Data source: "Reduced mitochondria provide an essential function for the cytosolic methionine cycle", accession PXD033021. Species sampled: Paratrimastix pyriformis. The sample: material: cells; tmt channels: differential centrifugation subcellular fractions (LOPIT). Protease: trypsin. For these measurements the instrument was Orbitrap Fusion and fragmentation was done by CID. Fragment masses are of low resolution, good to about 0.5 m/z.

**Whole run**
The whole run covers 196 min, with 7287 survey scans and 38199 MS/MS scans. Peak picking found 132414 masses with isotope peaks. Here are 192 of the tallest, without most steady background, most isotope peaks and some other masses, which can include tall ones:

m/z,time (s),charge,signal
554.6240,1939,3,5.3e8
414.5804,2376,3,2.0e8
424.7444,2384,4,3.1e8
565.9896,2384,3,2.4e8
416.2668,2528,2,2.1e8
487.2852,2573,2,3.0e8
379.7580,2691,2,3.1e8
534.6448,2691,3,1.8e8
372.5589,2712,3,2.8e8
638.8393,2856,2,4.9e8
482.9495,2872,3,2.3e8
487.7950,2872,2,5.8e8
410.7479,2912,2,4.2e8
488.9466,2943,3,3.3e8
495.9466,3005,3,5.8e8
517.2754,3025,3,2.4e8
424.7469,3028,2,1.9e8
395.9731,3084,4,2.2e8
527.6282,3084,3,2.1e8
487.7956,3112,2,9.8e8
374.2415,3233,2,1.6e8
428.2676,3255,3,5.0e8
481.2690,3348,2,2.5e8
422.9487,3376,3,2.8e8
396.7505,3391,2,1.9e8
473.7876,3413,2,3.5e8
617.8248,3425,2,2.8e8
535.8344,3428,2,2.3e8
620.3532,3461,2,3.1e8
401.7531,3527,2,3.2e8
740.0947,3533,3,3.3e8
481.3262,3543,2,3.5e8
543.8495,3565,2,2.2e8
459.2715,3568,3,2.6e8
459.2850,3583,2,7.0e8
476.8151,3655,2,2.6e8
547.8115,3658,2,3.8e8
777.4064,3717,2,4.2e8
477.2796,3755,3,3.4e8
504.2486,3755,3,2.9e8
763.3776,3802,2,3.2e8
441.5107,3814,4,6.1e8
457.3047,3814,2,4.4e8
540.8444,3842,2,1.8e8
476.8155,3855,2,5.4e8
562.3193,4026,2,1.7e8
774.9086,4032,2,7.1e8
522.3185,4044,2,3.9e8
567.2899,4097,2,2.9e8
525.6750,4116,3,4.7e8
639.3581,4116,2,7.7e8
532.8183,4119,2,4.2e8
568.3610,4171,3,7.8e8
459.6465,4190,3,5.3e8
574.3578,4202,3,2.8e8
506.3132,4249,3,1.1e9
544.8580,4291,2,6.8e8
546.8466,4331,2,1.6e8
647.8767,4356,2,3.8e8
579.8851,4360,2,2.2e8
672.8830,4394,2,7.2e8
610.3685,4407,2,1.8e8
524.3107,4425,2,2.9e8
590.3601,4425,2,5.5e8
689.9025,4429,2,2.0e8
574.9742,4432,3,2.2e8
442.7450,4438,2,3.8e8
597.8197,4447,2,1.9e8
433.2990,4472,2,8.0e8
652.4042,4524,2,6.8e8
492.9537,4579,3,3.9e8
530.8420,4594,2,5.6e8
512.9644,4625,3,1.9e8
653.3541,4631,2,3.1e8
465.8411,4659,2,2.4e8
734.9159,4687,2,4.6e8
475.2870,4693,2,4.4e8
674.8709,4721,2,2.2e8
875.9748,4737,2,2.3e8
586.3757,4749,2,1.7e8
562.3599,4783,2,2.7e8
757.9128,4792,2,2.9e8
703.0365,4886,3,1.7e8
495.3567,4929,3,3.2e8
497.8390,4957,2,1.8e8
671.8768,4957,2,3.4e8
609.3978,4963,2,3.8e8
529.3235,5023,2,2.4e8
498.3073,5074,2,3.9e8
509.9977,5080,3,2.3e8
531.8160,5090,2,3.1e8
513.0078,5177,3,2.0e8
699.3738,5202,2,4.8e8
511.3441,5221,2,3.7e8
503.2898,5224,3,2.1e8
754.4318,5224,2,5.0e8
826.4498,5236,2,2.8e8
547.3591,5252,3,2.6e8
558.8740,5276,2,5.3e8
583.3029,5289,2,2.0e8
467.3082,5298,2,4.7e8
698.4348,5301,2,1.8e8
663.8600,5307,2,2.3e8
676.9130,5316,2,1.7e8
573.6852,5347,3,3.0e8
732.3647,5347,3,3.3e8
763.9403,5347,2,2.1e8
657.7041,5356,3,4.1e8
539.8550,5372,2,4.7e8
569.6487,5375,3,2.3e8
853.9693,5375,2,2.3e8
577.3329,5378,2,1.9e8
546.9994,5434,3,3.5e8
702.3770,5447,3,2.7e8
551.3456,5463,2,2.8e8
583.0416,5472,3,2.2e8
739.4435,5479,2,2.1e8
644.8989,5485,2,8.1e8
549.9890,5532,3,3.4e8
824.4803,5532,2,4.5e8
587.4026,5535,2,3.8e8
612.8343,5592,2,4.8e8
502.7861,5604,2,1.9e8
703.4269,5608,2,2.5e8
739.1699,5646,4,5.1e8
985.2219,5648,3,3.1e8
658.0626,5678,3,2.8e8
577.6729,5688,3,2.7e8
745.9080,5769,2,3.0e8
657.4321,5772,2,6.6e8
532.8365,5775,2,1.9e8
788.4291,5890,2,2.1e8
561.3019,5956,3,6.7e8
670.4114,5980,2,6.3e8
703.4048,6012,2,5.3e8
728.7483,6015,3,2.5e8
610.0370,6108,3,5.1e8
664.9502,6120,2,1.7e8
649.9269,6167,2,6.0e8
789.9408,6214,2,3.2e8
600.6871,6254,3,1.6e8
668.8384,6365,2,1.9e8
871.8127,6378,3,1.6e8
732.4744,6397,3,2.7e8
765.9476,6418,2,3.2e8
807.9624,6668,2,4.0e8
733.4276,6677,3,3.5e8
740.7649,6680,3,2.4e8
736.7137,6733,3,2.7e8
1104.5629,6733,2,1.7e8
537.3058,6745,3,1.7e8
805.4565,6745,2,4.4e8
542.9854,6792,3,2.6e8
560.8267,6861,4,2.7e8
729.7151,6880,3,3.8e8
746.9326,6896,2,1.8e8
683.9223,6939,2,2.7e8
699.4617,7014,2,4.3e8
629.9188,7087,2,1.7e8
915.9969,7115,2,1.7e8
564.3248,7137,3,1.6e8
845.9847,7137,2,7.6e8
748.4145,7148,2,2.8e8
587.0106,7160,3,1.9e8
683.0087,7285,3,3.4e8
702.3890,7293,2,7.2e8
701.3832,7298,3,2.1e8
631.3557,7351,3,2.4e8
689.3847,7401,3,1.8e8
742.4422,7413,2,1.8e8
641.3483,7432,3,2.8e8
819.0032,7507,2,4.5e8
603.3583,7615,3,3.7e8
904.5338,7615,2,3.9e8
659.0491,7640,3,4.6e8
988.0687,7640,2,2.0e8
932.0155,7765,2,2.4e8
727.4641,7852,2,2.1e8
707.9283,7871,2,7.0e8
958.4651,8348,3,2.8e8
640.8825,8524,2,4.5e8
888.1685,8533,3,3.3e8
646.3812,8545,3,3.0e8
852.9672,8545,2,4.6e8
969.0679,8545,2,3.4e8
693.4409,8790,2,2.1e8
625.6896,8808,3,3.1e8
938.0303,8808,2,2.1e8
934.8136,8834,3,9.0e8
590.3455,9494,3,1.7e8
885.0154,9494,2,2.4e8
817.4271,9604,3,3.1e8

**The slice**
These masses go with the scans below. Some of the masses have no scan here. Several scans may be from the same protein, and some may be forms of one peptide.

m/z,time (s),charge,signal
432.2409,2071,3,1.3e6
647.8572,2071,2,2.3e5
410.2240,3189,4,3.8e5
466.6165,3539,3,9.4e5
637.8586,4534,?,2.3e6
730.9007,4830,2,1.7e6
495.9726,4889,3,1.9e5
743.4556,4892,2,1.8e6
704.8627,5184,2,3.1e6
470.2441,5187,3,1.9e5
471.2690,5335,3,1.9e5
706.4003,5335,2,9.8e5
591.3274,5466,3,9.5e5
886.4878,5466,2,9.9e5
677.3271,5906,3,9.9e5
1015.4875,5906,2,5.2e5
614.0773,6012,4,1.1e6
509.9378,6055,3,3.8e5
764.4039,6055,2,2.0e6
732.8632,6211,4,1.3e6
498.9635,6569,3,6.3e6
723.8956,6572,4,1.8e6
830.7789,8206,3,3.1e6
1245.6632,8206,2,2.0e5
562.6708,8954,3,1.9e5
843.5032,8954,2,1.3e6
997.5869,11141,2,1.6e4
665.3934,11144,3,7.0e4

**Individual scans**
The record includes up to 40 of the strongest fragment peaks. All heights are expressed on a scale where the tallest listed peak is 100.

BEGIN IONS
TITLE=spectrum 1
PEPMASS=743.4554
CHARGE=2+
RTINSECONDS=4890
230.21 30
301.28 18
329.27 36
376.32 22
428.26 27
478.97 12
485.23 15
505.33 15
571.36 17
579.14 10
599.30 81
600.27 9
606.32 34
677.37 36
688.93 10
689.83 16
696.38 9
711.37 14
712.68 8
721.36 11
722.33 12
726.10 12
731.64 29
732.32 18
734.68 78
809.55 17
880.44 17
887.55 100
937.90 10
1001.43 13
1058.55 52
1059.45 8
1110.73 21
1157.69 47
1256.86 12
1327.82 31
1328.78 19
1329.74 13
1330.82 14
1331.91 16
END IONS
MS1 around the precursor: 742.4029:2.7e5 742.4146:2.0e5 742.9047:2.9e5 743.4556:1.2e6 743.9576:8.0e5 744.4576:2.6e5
Leading candidate: (tmt)-VVGNPIATEK(tmt) 0.99
From: Alpha-glucosidase 2 (PAPYR_2703, A0ABQ8UNW1)
Fragment annotation:
301.28 a_1
329.27 b_1
376.32 y_1
428.26 b_2
485.23 b_3
505.33 y_2
571.36 a_4
599.30 b_4
600.27 b_4 13C
606.32 y_3
677.37 y_4
696.38 b_5
734.68 precursor-H2O++
809.55 b_6
880.44 b_7
887.55 y_6
1001.43 y_7
1058.55 y_8
1059.45 y_8 13C
1110.73 b_9
1157.69 y_9

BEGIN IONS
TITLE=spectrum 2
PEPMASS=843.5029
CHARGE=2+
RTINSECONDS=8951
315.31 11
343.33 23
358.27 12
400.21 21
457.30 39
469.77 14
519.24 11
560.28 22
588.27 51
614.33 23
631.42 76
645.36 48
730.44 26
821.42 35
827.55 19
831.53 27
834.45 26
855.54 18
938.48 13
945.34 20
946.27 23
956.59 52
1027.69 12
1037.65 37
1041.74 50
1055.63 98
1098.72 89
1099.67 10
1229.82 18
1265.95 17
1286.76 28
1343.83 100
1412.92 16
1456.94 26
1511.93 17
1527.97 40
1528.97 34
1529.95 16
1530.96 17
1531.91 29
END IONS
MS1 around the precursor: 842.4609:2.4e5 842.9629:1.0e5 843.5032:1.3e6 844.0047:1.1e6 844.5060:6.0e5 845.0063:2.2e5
Leading candidate: (tmt)-LGGMGPLTVPLFVR 0.99
From: Alpha-glucosidase 2 (PAPYR_2703, A0ABQ8UNW1)
Fragment annotation:
315.31 a_1
343.33 b_1
400.21 b_2
457.30 b_3
560.28 a_4
588.27 b_4
614.33 y_5-NH3
631.42 y_5
645.36 b_5
730.44 y_6
827.55 a_7
831.53 y_7
834.45 precursor-H2O++
855.54 b_7
938.48 b_8-H2O
956.59 b_8
1037.65 b_9-H2O
1041.74 y_9
1055.63 b_9
1098.72 y_10
1099.67 y_10 13C
1229.82 y_11
1286.76 y_12
1343.83 y_13
1412.92 b_12
1511.93 b_13

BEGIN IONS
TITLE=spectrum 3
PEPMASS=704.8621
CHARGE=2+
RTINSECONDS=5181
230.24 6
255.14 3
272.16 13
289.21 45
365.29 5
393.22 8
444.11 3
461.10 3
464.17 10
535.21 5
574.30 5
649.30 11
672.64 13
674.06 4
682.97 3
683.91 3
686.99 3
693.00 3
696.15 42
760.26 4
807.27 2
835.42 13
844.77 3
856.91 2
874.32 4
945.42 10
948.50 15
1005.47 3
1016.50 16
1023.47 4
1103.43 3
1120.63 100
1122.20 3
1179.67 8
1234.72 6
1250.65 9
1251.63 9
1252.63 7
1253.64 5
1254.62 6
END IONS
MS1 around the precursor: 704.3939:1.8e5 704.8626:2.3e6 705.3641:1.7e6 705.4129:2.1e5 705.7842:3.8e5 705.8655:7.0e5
Leading candidate: (tmt)-YAANWLGDNR 0.99
From: Alpha-glucosidase 2 (PAPYR_2703, A0ABQ8UNW1)
Fragment annotation:
272.16 y_2-NH3
289.21 y_2
365.29 a_1
393.22 b_1
444.11 y_4-NH3
461.10 y_4
464.17 b_2
535.21 b_3
574.30 y_5
649.30 b_4
696.15 precursor-H2O++
760.26 y_6
835.42 b_5
874.32 y_7
945.42 y_8
948.50 b_6
1005.47 b_7
1016.50 y_9
1103.43 b_8-NH3
1120.63 b_8
1234.72 b_9

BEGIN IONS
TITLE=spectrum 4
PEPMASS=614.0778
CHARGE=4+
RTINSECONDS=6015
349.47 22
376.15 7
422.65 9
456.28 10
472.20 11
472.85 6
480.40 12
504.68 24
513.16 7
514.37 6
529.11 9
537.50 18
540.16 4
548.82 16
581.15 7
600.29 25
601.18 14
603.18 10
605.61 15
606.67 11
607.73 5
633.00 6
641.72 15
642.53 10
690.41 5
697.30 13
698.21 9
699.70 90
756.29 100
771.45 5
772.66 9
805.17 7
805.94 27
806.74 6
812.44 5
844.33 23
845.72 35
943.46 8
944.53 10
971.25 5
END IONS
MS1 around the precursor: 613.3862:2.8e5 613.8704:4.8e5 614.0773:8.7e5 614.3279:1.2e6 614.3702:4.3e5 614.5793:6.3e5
Leading candidate: (tmt)-LAADPFVLDADHPAYDHK(tmt) 0.99
From: Alpha-glucosidase 2 (PAPYR_2703, A0ABQ8UNW1)
Fragment annotation:
376.15 y_1
480.40 y_6++
513.16 y_2
537.50 y_12+++
548.82 y_7++
600.29 b_4
641.72 y_9++
690.41 y_10-H2O++
697.30 b_5
699.70 y_10++
756.29 y_11++
844.33 b_6 or y_5-H2O
943.46 b_7
971.25 b_16++

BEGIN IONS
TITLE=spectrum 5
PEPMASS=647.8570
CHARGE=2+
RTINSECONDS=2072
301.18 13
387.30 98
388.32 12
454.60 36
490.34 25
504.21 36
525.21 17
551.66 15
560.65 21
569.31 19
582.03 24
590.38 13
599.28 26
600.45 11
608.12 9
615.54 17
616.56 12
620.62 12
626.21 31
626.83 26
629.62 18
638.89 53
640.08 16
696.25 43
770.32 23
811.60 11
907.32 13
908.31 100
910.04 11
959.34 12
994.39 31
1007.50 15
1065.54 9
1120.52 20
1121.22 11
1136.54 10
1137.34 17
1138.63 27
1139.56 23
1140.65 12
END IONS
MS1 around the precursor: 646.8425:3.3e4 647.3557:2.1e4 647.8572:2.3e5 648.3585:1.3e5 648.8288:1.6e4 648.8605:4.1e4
Leading candidate: (tmt)-ASHGNPDVIR 0.99
From: Cilia- and flagella-associated protein 44 (PAPYR_294, A0ABQ8UVC0)
Fragment annotation:
301.18 b_1
387.30 y_3
388.32 y_3 13C
454.60 b_7++ or y_8++
504.21 b_8++
525.21 b_3
599.28 y_5
600.45 y_5 13C
638.89 precursor-H2O++
696.25 b_5
770.32 y_7
907.32 y_8
908.31 b_7
994.39 y_9
1007.50 b_8
1120.52 b_9

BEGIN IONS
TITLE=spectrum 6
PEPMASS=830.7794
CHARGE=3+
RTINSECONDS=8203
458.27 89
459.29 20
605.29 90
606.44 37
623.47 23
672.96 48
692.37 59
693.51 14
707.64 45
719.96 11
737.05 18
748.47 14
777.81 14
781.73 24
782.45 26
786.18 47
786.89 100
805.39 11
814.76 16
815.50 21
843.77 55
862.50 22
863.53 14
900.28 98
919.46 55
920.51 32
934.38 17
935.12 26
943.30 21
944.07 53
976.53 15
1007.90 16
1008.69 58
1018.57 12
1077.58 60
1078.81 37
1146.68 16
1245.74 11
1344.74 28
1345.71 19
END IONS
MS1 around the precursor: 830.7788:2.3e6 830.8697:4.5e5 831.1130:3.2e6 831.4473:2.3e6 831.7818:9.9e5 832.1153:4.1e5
Leading candidate: (tmt)-GAFIDNETPAVQVGGLSFPSVR 0.99
From: Alpha-glucosidase 2 (PAPYR_2703, A0ABQ8UNW1)
Fragment annotation:
458.27 y_4
459.29 y_4 13C
605.29 y_5
606.44 y_5 13C
623.47 y_12++
672.96 b_11++
692.37 y_6
693.51 y_6 13C
707.64 y_14++
737.05 b_12++
786.89 b_13++
805.39 y_7
814.76 b_14++
843.77 b_15++
862.50 y_8
863.53 y_8 13C
900.28 b_16++
919.46 y_9
920.51 y_9 13C
943.30 b_17++
976.53 b_7
1018.57 y_10
1077.58 b_8
1146.68 y_11
1245.74 y_12
1344.74 b_11
1345.71 b_11 13C

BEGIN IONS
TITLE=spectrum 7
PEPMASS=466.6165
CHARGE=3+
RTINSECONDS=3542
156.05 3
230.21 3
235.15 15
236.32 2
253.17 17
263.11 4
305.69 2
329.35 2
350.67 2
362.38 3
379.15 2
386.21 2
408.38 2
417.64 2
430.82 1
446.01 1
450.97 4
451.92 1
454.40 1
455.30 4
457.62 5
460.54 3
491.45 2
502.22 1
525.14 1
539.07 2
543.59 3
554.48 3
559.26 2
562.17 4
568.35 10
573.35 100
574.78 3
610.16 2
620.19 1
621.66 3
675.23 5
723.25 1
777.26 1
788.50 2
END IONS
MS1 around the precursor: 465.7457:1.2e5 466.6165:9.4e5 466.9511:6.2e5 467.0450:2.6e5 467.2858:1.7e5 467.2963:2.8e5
Leading candidate: (tmt)-TC(cam)AIIK(tmt)PH 0.99
From: Nucleoside diphosphate kinase 7 (PAPYR_830, A0ABQ8UVA2)
Fragment annotation:
156.05 y_1
235.15 y_2-H2O
253.17 y_2
362.38 y_4++
562.17 b_3
573.35 b_6++
675.23 b_4

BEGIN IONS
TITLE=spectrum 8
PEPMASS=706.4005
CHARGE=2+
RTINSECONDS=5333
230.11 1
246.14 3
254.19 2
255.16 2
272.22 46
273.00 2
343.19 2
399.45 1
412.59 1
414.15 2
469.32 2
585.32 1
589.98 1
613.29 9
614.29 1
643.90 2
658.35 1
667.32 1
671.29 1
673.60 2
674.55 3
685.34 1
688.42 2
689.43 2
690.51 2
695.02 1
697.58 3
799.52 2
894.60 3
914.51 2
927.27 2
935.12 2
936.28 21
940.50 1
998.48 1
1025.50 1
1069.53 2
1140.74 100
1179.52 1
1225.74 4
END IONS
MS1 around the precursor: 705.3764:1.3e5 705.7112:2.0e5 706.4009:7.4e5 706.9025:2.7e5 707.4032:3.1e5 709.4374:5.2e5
Leading candidate: (tmt)-LAAQPALMDPR 0.99
From: Cilia- and flagella-associated protein 44 (PAPYR_294, A0ABQ8UVC0)
Fragment annotation:
254.19 y_2-H2O
272.22 y_2
414.15 b_2
613.29 b_4
697.58 precursor-H2O++
799.52 y_7
894.60 b_7
1140.74 b_9

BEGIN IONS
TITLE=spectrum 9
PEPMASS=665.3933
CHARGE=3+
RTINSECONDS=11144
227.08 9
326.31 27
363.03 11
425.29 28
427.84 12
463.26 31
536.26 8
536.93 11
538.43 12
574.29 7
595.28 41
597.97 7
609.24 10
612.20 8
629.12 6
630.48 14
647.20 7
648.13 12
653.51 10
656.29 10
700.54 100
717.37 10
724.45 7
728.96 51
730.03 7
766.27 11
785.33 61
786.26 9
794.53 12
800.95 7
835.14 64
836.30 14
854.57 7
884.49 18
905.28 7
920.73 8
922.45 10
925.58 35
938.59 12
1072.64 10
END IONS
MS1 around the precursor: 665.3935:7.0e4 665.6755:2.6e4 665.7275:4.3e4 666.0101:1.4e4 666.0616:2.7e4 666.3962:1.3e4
Leading candidate: (tmt)-IGVILEAFQQAGLVVAH 0.99
From: Nucleoside diphosphate kinase 7 (PAPYR_830, A0ABQ8UVA2)
Fragment annotation:
227.08 y_2
326.31 y_3
425.29 y_4
427.84 b_6++
463.26 b_7++
536.93 b_8++
538.43 y_5
595.28 y_6
612.20 b_4
700.54 b_11++
728.96 b_12++
785.33 b_13++
794.53 y_8
835.14 b_14++
854.57 b_6
884.49 b_15++
922.45 y_9
925.58 b_7
1072.64 b_8

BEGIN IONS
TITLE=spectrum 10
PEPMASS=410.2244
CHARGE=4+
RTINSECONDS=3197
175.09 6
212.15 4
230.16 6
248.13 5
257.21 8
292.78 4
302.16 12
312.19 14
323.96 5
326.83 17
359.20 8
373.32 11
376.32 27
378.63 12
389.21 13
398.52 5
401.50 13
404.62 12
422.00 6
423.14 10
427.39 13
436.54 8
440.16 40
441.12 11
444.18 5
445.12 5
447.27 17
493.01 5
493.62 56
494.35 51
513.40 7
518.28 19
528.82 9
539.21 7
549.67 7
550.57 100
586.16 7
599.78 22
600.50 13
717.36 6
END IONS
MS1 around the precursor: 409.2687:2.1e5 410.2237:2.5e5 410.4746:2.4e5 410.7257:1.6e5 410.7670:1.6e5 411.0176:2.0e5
Leading candidate: (tmt)-EMRPQDLVQHR 0.99
From: Cilia- and flagella-associated protein 44 (PAPYR_294, A0ABQ8UVC0)
Fragment annotation:
175.09 y_1
312.19 y_2
326.83 y_5++
359.20 b_1
423.14 y_3-NH3
427.39 b_5-H2O++ or y_10+++
440.16 y_3
441.12 y_3 13C
493.62 b_6++
539.21 y_4
550.57 b_7++
599.78 b_8++

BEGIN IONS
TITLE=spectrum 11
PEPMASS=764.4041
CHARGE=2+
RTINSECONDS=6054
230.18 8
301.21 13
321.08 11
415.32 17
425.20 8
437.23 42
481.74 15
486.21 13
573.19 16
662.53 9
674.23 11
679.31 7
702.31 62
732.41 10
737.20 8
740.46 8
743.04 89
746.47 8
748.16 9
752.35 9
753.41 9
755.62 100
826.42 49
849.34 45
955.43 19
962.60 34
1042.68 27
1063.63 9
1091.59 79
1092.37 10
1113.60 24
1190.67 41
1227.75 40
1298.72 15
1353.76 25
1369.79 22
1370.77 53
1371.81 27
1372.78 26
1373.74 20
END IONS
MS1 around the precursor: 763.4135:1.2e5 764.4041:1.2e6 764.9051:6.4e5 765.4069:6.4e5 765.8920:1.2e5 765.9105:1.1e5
Leading candidate: (tmt)-ANASEFLEVYR 0.99
From: Nucleoside diphosphate kinase 7 (PAPYR_830, A0ABQ8UVA2)
Fragment annotation:
301.21 b_1
321.08 y_2-NH3
415.32 b_2
425.20 b_6++
437.23 y_3
486.21 b_3
573.19 b_4
679.31 y_5
702.31 b_5
755.62 precursor-H2O++
826.42 y_6
849.34 b_6
955.43 y_7
962.60 b_7
1042.68 y_8
1063.63 a_8
1091.59 b_8
1113.60 y_9
1190.67 b_9
1227.75 y_10
1353.76 b_10

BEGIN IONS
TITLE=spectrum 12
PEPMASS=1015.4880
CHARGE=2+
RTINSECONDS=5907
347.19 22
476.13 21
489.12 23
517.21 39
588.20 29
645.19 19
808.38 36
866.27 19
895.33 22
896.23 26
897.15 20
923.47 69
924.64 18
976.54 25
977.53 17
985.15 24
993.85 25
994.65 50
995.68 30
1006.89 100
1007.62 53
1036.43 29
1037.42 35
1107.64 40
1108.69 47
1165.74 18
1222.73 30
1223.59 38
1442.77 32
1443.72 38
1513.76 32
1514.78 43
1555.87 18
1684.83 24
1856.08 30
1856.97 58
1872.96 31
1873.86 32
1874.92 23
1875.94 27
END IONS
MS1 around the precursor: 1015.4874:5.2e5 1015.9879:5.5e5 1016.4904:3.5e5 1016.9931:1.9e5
Leading candidate: (tmt)-GTEAGYSVLGFNEEGDR 0.99
From: Cilia- and flagella-associated protein 44 (PAPYR_294, A0ABQ8UVC0)
Fragment annotation:
347.19 y_3
476.13 y_4
489.12 a_3
517.21 b_3
588.20 b_4 or y_5-NH3
645.19 b_5
808.38 b_6
866.27 y_7
895.33 b_7
923.47 y_8
924.64 y_8 13C
976.54 b_8-H2O
977.53 b_8-H2O 13C
994.65 b_8
995.68 b_8 13C
1006.89 precursor-H2O++
1036.43 y_9
1107.64 b_9
1222.73 y_11
1442.77 y_13
1513.76 y_14
1856.08 b_16

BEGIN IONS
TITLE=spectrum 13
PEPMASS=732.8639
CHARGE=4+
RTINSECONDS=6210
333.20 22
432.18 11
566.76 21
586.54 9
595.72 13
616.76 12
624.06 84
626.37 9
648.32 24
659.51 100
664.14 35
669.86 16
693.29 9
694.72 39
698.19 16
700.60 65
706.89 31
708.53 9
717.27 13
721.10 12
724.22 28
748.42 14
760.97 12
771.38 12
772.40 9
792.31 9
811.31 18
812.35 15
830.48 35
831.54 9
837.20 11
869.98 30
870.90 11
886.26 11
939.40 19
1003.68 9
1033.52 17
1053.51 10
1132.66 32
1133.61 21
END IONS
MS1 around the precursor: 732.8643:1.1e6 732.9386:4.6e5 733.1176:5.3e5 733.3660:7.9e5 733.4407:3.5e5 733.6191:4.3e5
Leading candidate: (tmt)-LAFGPN(deam)GERPPEWGHNQYGTLMAR 0.80
From: Alpha-glucosidase 2 (PAPYR_2703, A0ABQ8UNW1), if the peptide is right
Fragment annotation:
586.54 y_15+++ or b_9++
595.72 y_10++
648.32 y_6
664.14 b_16+++
700.60 y_18+++
706.89 b_17+++
708.53 y_12-H2O++
717.27 y_12++
748.42 b_12++
771.38 y_20+++
811.31 y_7
830.48 b_6 or y_14++
869.98 b_14++
939.40 y_8
1053.51 y_9

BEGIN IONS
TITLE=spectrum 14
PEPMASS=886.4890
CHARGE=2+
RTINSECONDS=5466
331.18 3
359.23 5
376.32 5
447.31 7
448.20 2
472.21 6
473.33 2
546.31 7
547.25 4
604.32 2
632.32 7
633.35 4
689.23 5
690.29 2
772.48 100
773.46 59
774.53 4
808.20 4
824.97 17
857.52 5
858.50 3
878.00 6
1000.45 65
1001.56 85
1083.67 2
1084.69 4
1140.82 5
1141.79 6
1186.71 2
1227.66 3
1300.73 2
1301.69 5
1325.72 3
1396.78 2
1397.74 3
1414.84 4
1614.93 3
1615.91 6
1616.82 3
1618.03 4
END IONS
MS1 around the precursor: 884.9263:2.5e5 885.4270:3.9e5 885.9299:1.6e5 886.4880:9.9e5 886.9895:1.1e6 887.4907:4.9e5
Leading candidate: (tmt)-ELC(cam)GPVDPEVAK(tmt) 0.99
From: Nucleoside diphosphate kinase 7 (PAPYR_830, A0ABQ8UVA2)
Fragment annotation:
331.18 a_1
376.32 y_1
447.31 y_2
448.20 y_2 13C
472.21 b_2
473.33 b_2 13C
546.31 y_3
604.32 a_3
632.32 b_3
633.35 b_3 13C
689.23 b_4
690.29 b_4 13C
772.48 y_5
773.46 y_5 13C
857.52 a_6
1000.45 b_7
1083.67 y_8
1300.73 y_10
1325.72 b_10

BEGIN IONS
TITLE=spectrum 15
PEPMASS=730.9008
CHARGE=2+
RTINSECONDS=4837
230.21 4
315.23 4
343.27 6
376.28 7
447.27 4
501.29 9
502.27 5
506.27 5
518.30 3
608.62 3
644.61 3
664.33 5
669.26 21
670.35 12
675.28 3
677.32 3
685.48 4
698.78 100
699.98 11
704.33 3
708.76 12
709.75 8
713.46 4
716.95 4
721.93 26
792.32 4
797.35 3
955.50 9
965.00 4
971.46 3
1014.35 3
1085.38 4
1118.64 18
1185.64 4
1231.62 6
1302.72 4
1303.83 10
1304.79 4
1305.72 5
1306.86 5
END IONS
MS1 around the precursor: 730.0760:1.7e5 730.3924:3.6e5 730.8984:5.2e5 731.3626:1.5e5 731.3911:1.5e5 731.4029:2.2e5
Leading candidate: (tmt)-LYYQSSLTTR 0.99
From: Cilia- and flagella-associated protein 44 (PAPYR_294, A0ABQ8UVC0)
Fragment annotation:
315.23 a_1
343.27 b_1
506.27 b_2
664.33 y_6
669.26 b_3
721.93 precursor-H2O++
792.32 y_7
797.35 b_4
955.50 y_8
971.46 b_6
1118.64 y_9
1185.64 b_8

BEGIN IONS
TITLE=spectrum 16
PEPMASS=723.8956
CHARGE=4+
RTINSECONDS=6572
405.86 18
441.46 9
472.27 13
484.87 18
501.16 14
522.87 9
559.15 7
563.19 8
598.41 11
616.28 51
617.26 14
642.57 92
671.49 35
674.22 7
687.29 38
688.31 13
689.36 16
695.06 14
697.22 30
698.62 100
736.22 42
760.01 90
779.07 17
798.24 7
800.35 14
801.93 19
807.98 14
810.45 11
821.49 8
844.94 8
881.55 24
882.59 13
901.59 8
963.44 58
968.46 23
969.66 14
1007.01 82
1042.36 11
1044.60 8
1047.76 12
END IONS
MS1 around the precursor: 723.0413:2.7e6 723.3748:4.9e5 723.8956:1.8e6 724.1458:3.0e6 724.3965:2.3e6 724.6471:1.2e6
Leading candidate: (tmt)-VGDPVLAPLLYHHPADPALAGSPAER 0.99
From: Alpha-glucosidase 2 (PAPYR_2703, A0ABQ8UNW1)
Fragment annotation:
405.86 b_6++
472.27 y_4
484.87 y_10++
501.16 b_3
559.15 y_5
616.28 y_6
617.26 y_6 13C
642.57 b_16+++
671.49 y_19+++
687.29 y_7
688.31 y_7 13C
695.06 y_14++ or y_20+++
697.22 b_5
698.62 b_18+++
736.22 b_19+++
798.24 y_23+++
800.35 y_8
807.98 b_22+++
810.45 b_6
821.49 b_13++
844.94 y_16++
881.55 b_7
882.59 b_7 13C
901.59 y_17++
963.44 b_16++
968.46 y_10
969.66 y_10 13C
1007.01 y_19++
1042.36 y_20++

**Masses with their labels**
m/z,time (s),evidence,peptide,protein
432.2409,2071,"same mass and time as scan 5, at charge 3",(tmt)-ASHGNPDVIR,Cilia- and flagella-associated protein 44 (A0ABQ8UVC0)
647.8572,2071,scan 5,(tmt)-ASHGNPDVIR,Cilia- and flagella-associated protein 44 (A0ABQ8UVC0)
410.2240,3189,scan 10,(tmt)-EMRPQDLVQHR,Cilia- and flagella-associated protein 44 (A0ABQ8UVC0)
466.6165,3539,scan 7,(tmt)-TC(cam)AIIK(tmt)PH,Nucleoside diphosphate kinase 7 (A0ABQ8UVA2)
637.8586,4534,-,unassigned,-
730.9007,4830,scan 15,(tmt)-LYYQSSLTTR,Cilia- and flagella-associated protein 44 (A0ABQ8UVC0)
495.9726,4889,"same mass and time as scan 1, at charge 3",(tmt)-VVGNPIATEK(tmt),Alpha-glucosidase 2 (A0ABQ8UNW1)
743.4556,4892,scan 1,(tmt)-VVGNPIATEK(tmt),Alpha-glucosidase 2 (A0ABQ8UNW1)
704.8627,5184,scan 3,(tmt)-YAANWLGDNR,Alpha-glucosidase 2 (A0ABQ8UNW1)
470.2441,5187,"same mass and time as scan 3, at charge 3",(tmt)-YAANWLGDNR,Alpha-glucosidase 2 (A0ABQ8UNW1)
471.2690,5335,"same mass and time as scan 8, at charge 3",(tmt)-LAAQPALMDPR,Cilia- and flagella-associated protein 44 (A0ABQ8UVC0)
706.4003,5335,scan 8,(tmt)-LAAQPALMDPR,Cilia- and flagella-associated protein 44 (A0ABQ8UVC0)
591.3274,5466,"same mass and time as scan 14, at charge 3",(tmt)-ELC(cam)GPVDPEVAK(tmt),Nucleoside diphosphate kinase 7 (A0ABQ8UVA2)
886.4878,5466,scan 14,(tmt)-ELC(cam)GPVDPEVAK(tmt),Nucleoside diphosphate kinase 7 (A0ABQ8UVA2)
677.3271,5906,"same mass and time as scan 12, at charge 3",(tmt)-GTEAGYSVLGFNEEGDR,Cilia- and flagella-associated protein 44 (A0ABQ8UVC0)
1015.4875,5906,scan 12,(tmt)-GTEAGYSVLGFNEEGDR,Cilia- and flagella-associated protein 44 (A0ABQ8UVC0)
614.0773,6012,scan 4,(tmt)-LAADPFVLDADHPAYDHK(tmt),Alpha-glucosidase 2 (A0ABQ8UNW1)
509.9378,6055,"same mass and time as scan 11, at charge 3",(tmt)-ANASEFLEVYR,Nucleoside diphosphate kinase 7 (A0ABQ8UVA2)
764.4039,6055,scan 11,(tmt)-ANASEFLEVYR,Nucleoside diphosphate kinase 7 (A0ABQ8UVA2)
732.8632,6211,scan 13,(tmt)-LAFGPN(deam)GERPPEWGHNQYGTLMAR (uncertain),"Alpha-glucosidase 2 (A0ABQ8UNW1), if the peptide is right"
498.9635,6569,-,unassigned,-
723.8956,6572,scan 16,(tmt)-VGDPVLAPLLYHHPADPALAGSPAER,Alpha-glucosidase 2 (A0ABQ8UNW1)
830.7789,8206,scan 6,(tmt)-GAFIDNETPAVQVGGLSFPSVR,Alpha-glucosidase 2 (A0ABQ8UNW1)
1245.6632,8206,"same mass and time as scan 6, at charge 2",(tmt)-GAFIDNETPAVQVGGLSFPSVR,Alpha-glucosidase 2 (A0ABQ8UNW1)
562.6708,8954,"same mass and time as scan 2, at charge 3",(tmt)-LGGMGPLTVPLFVR,Alpha-glucosidase 2 (A0ABQ8UNW1)
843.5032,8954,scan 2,(tmt)-LGGMGPLTVPLFVR,Alpha-glucosidase 2 (A0ABQ8UNW1)
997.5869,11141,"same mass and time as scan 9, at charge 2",(tmt)-IGVILEAFQQAGLVVAH,Nucleoside diphosphate kinase 7 (A0ABQ8UVA2)
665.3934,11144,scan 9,(tmt)-IGVILEAFQQAGLVVAH,Nucleoside diphosphate kinase 7 (A0ABQ8UVA2)

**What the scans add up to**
- Scans 1, 2, 3, 4, 6 and 16: 6 peptides of Alpha-glucosidase 2 (PAPYR_2703, A0ABQ8UNW1). These scans cover residues 16-25, 59-80, 178-195, 515-524, 625-650 and 725-738 of its 905 residues. Scan 13 may belong here too.
- Scans 5, 8, 10, 12 and 15: 5 peptides of Cilia- and flagella-associated protein 44 (PAPYR_294, A0ABQ8UVC0). These scans cover residues 455-464, 499-509, 1012-1028, 1254-1263 and 1495-1505 of its 3210 residues.
- Scans 7, 9, 11 and 14: 4 peptides of Nucleoside diphosphate kinase 7 (PAPYR_830, A0ABQ8UVA2). These scans cover residues 99-106, 111-127, 280-290 and 324-335 of its 380 residues.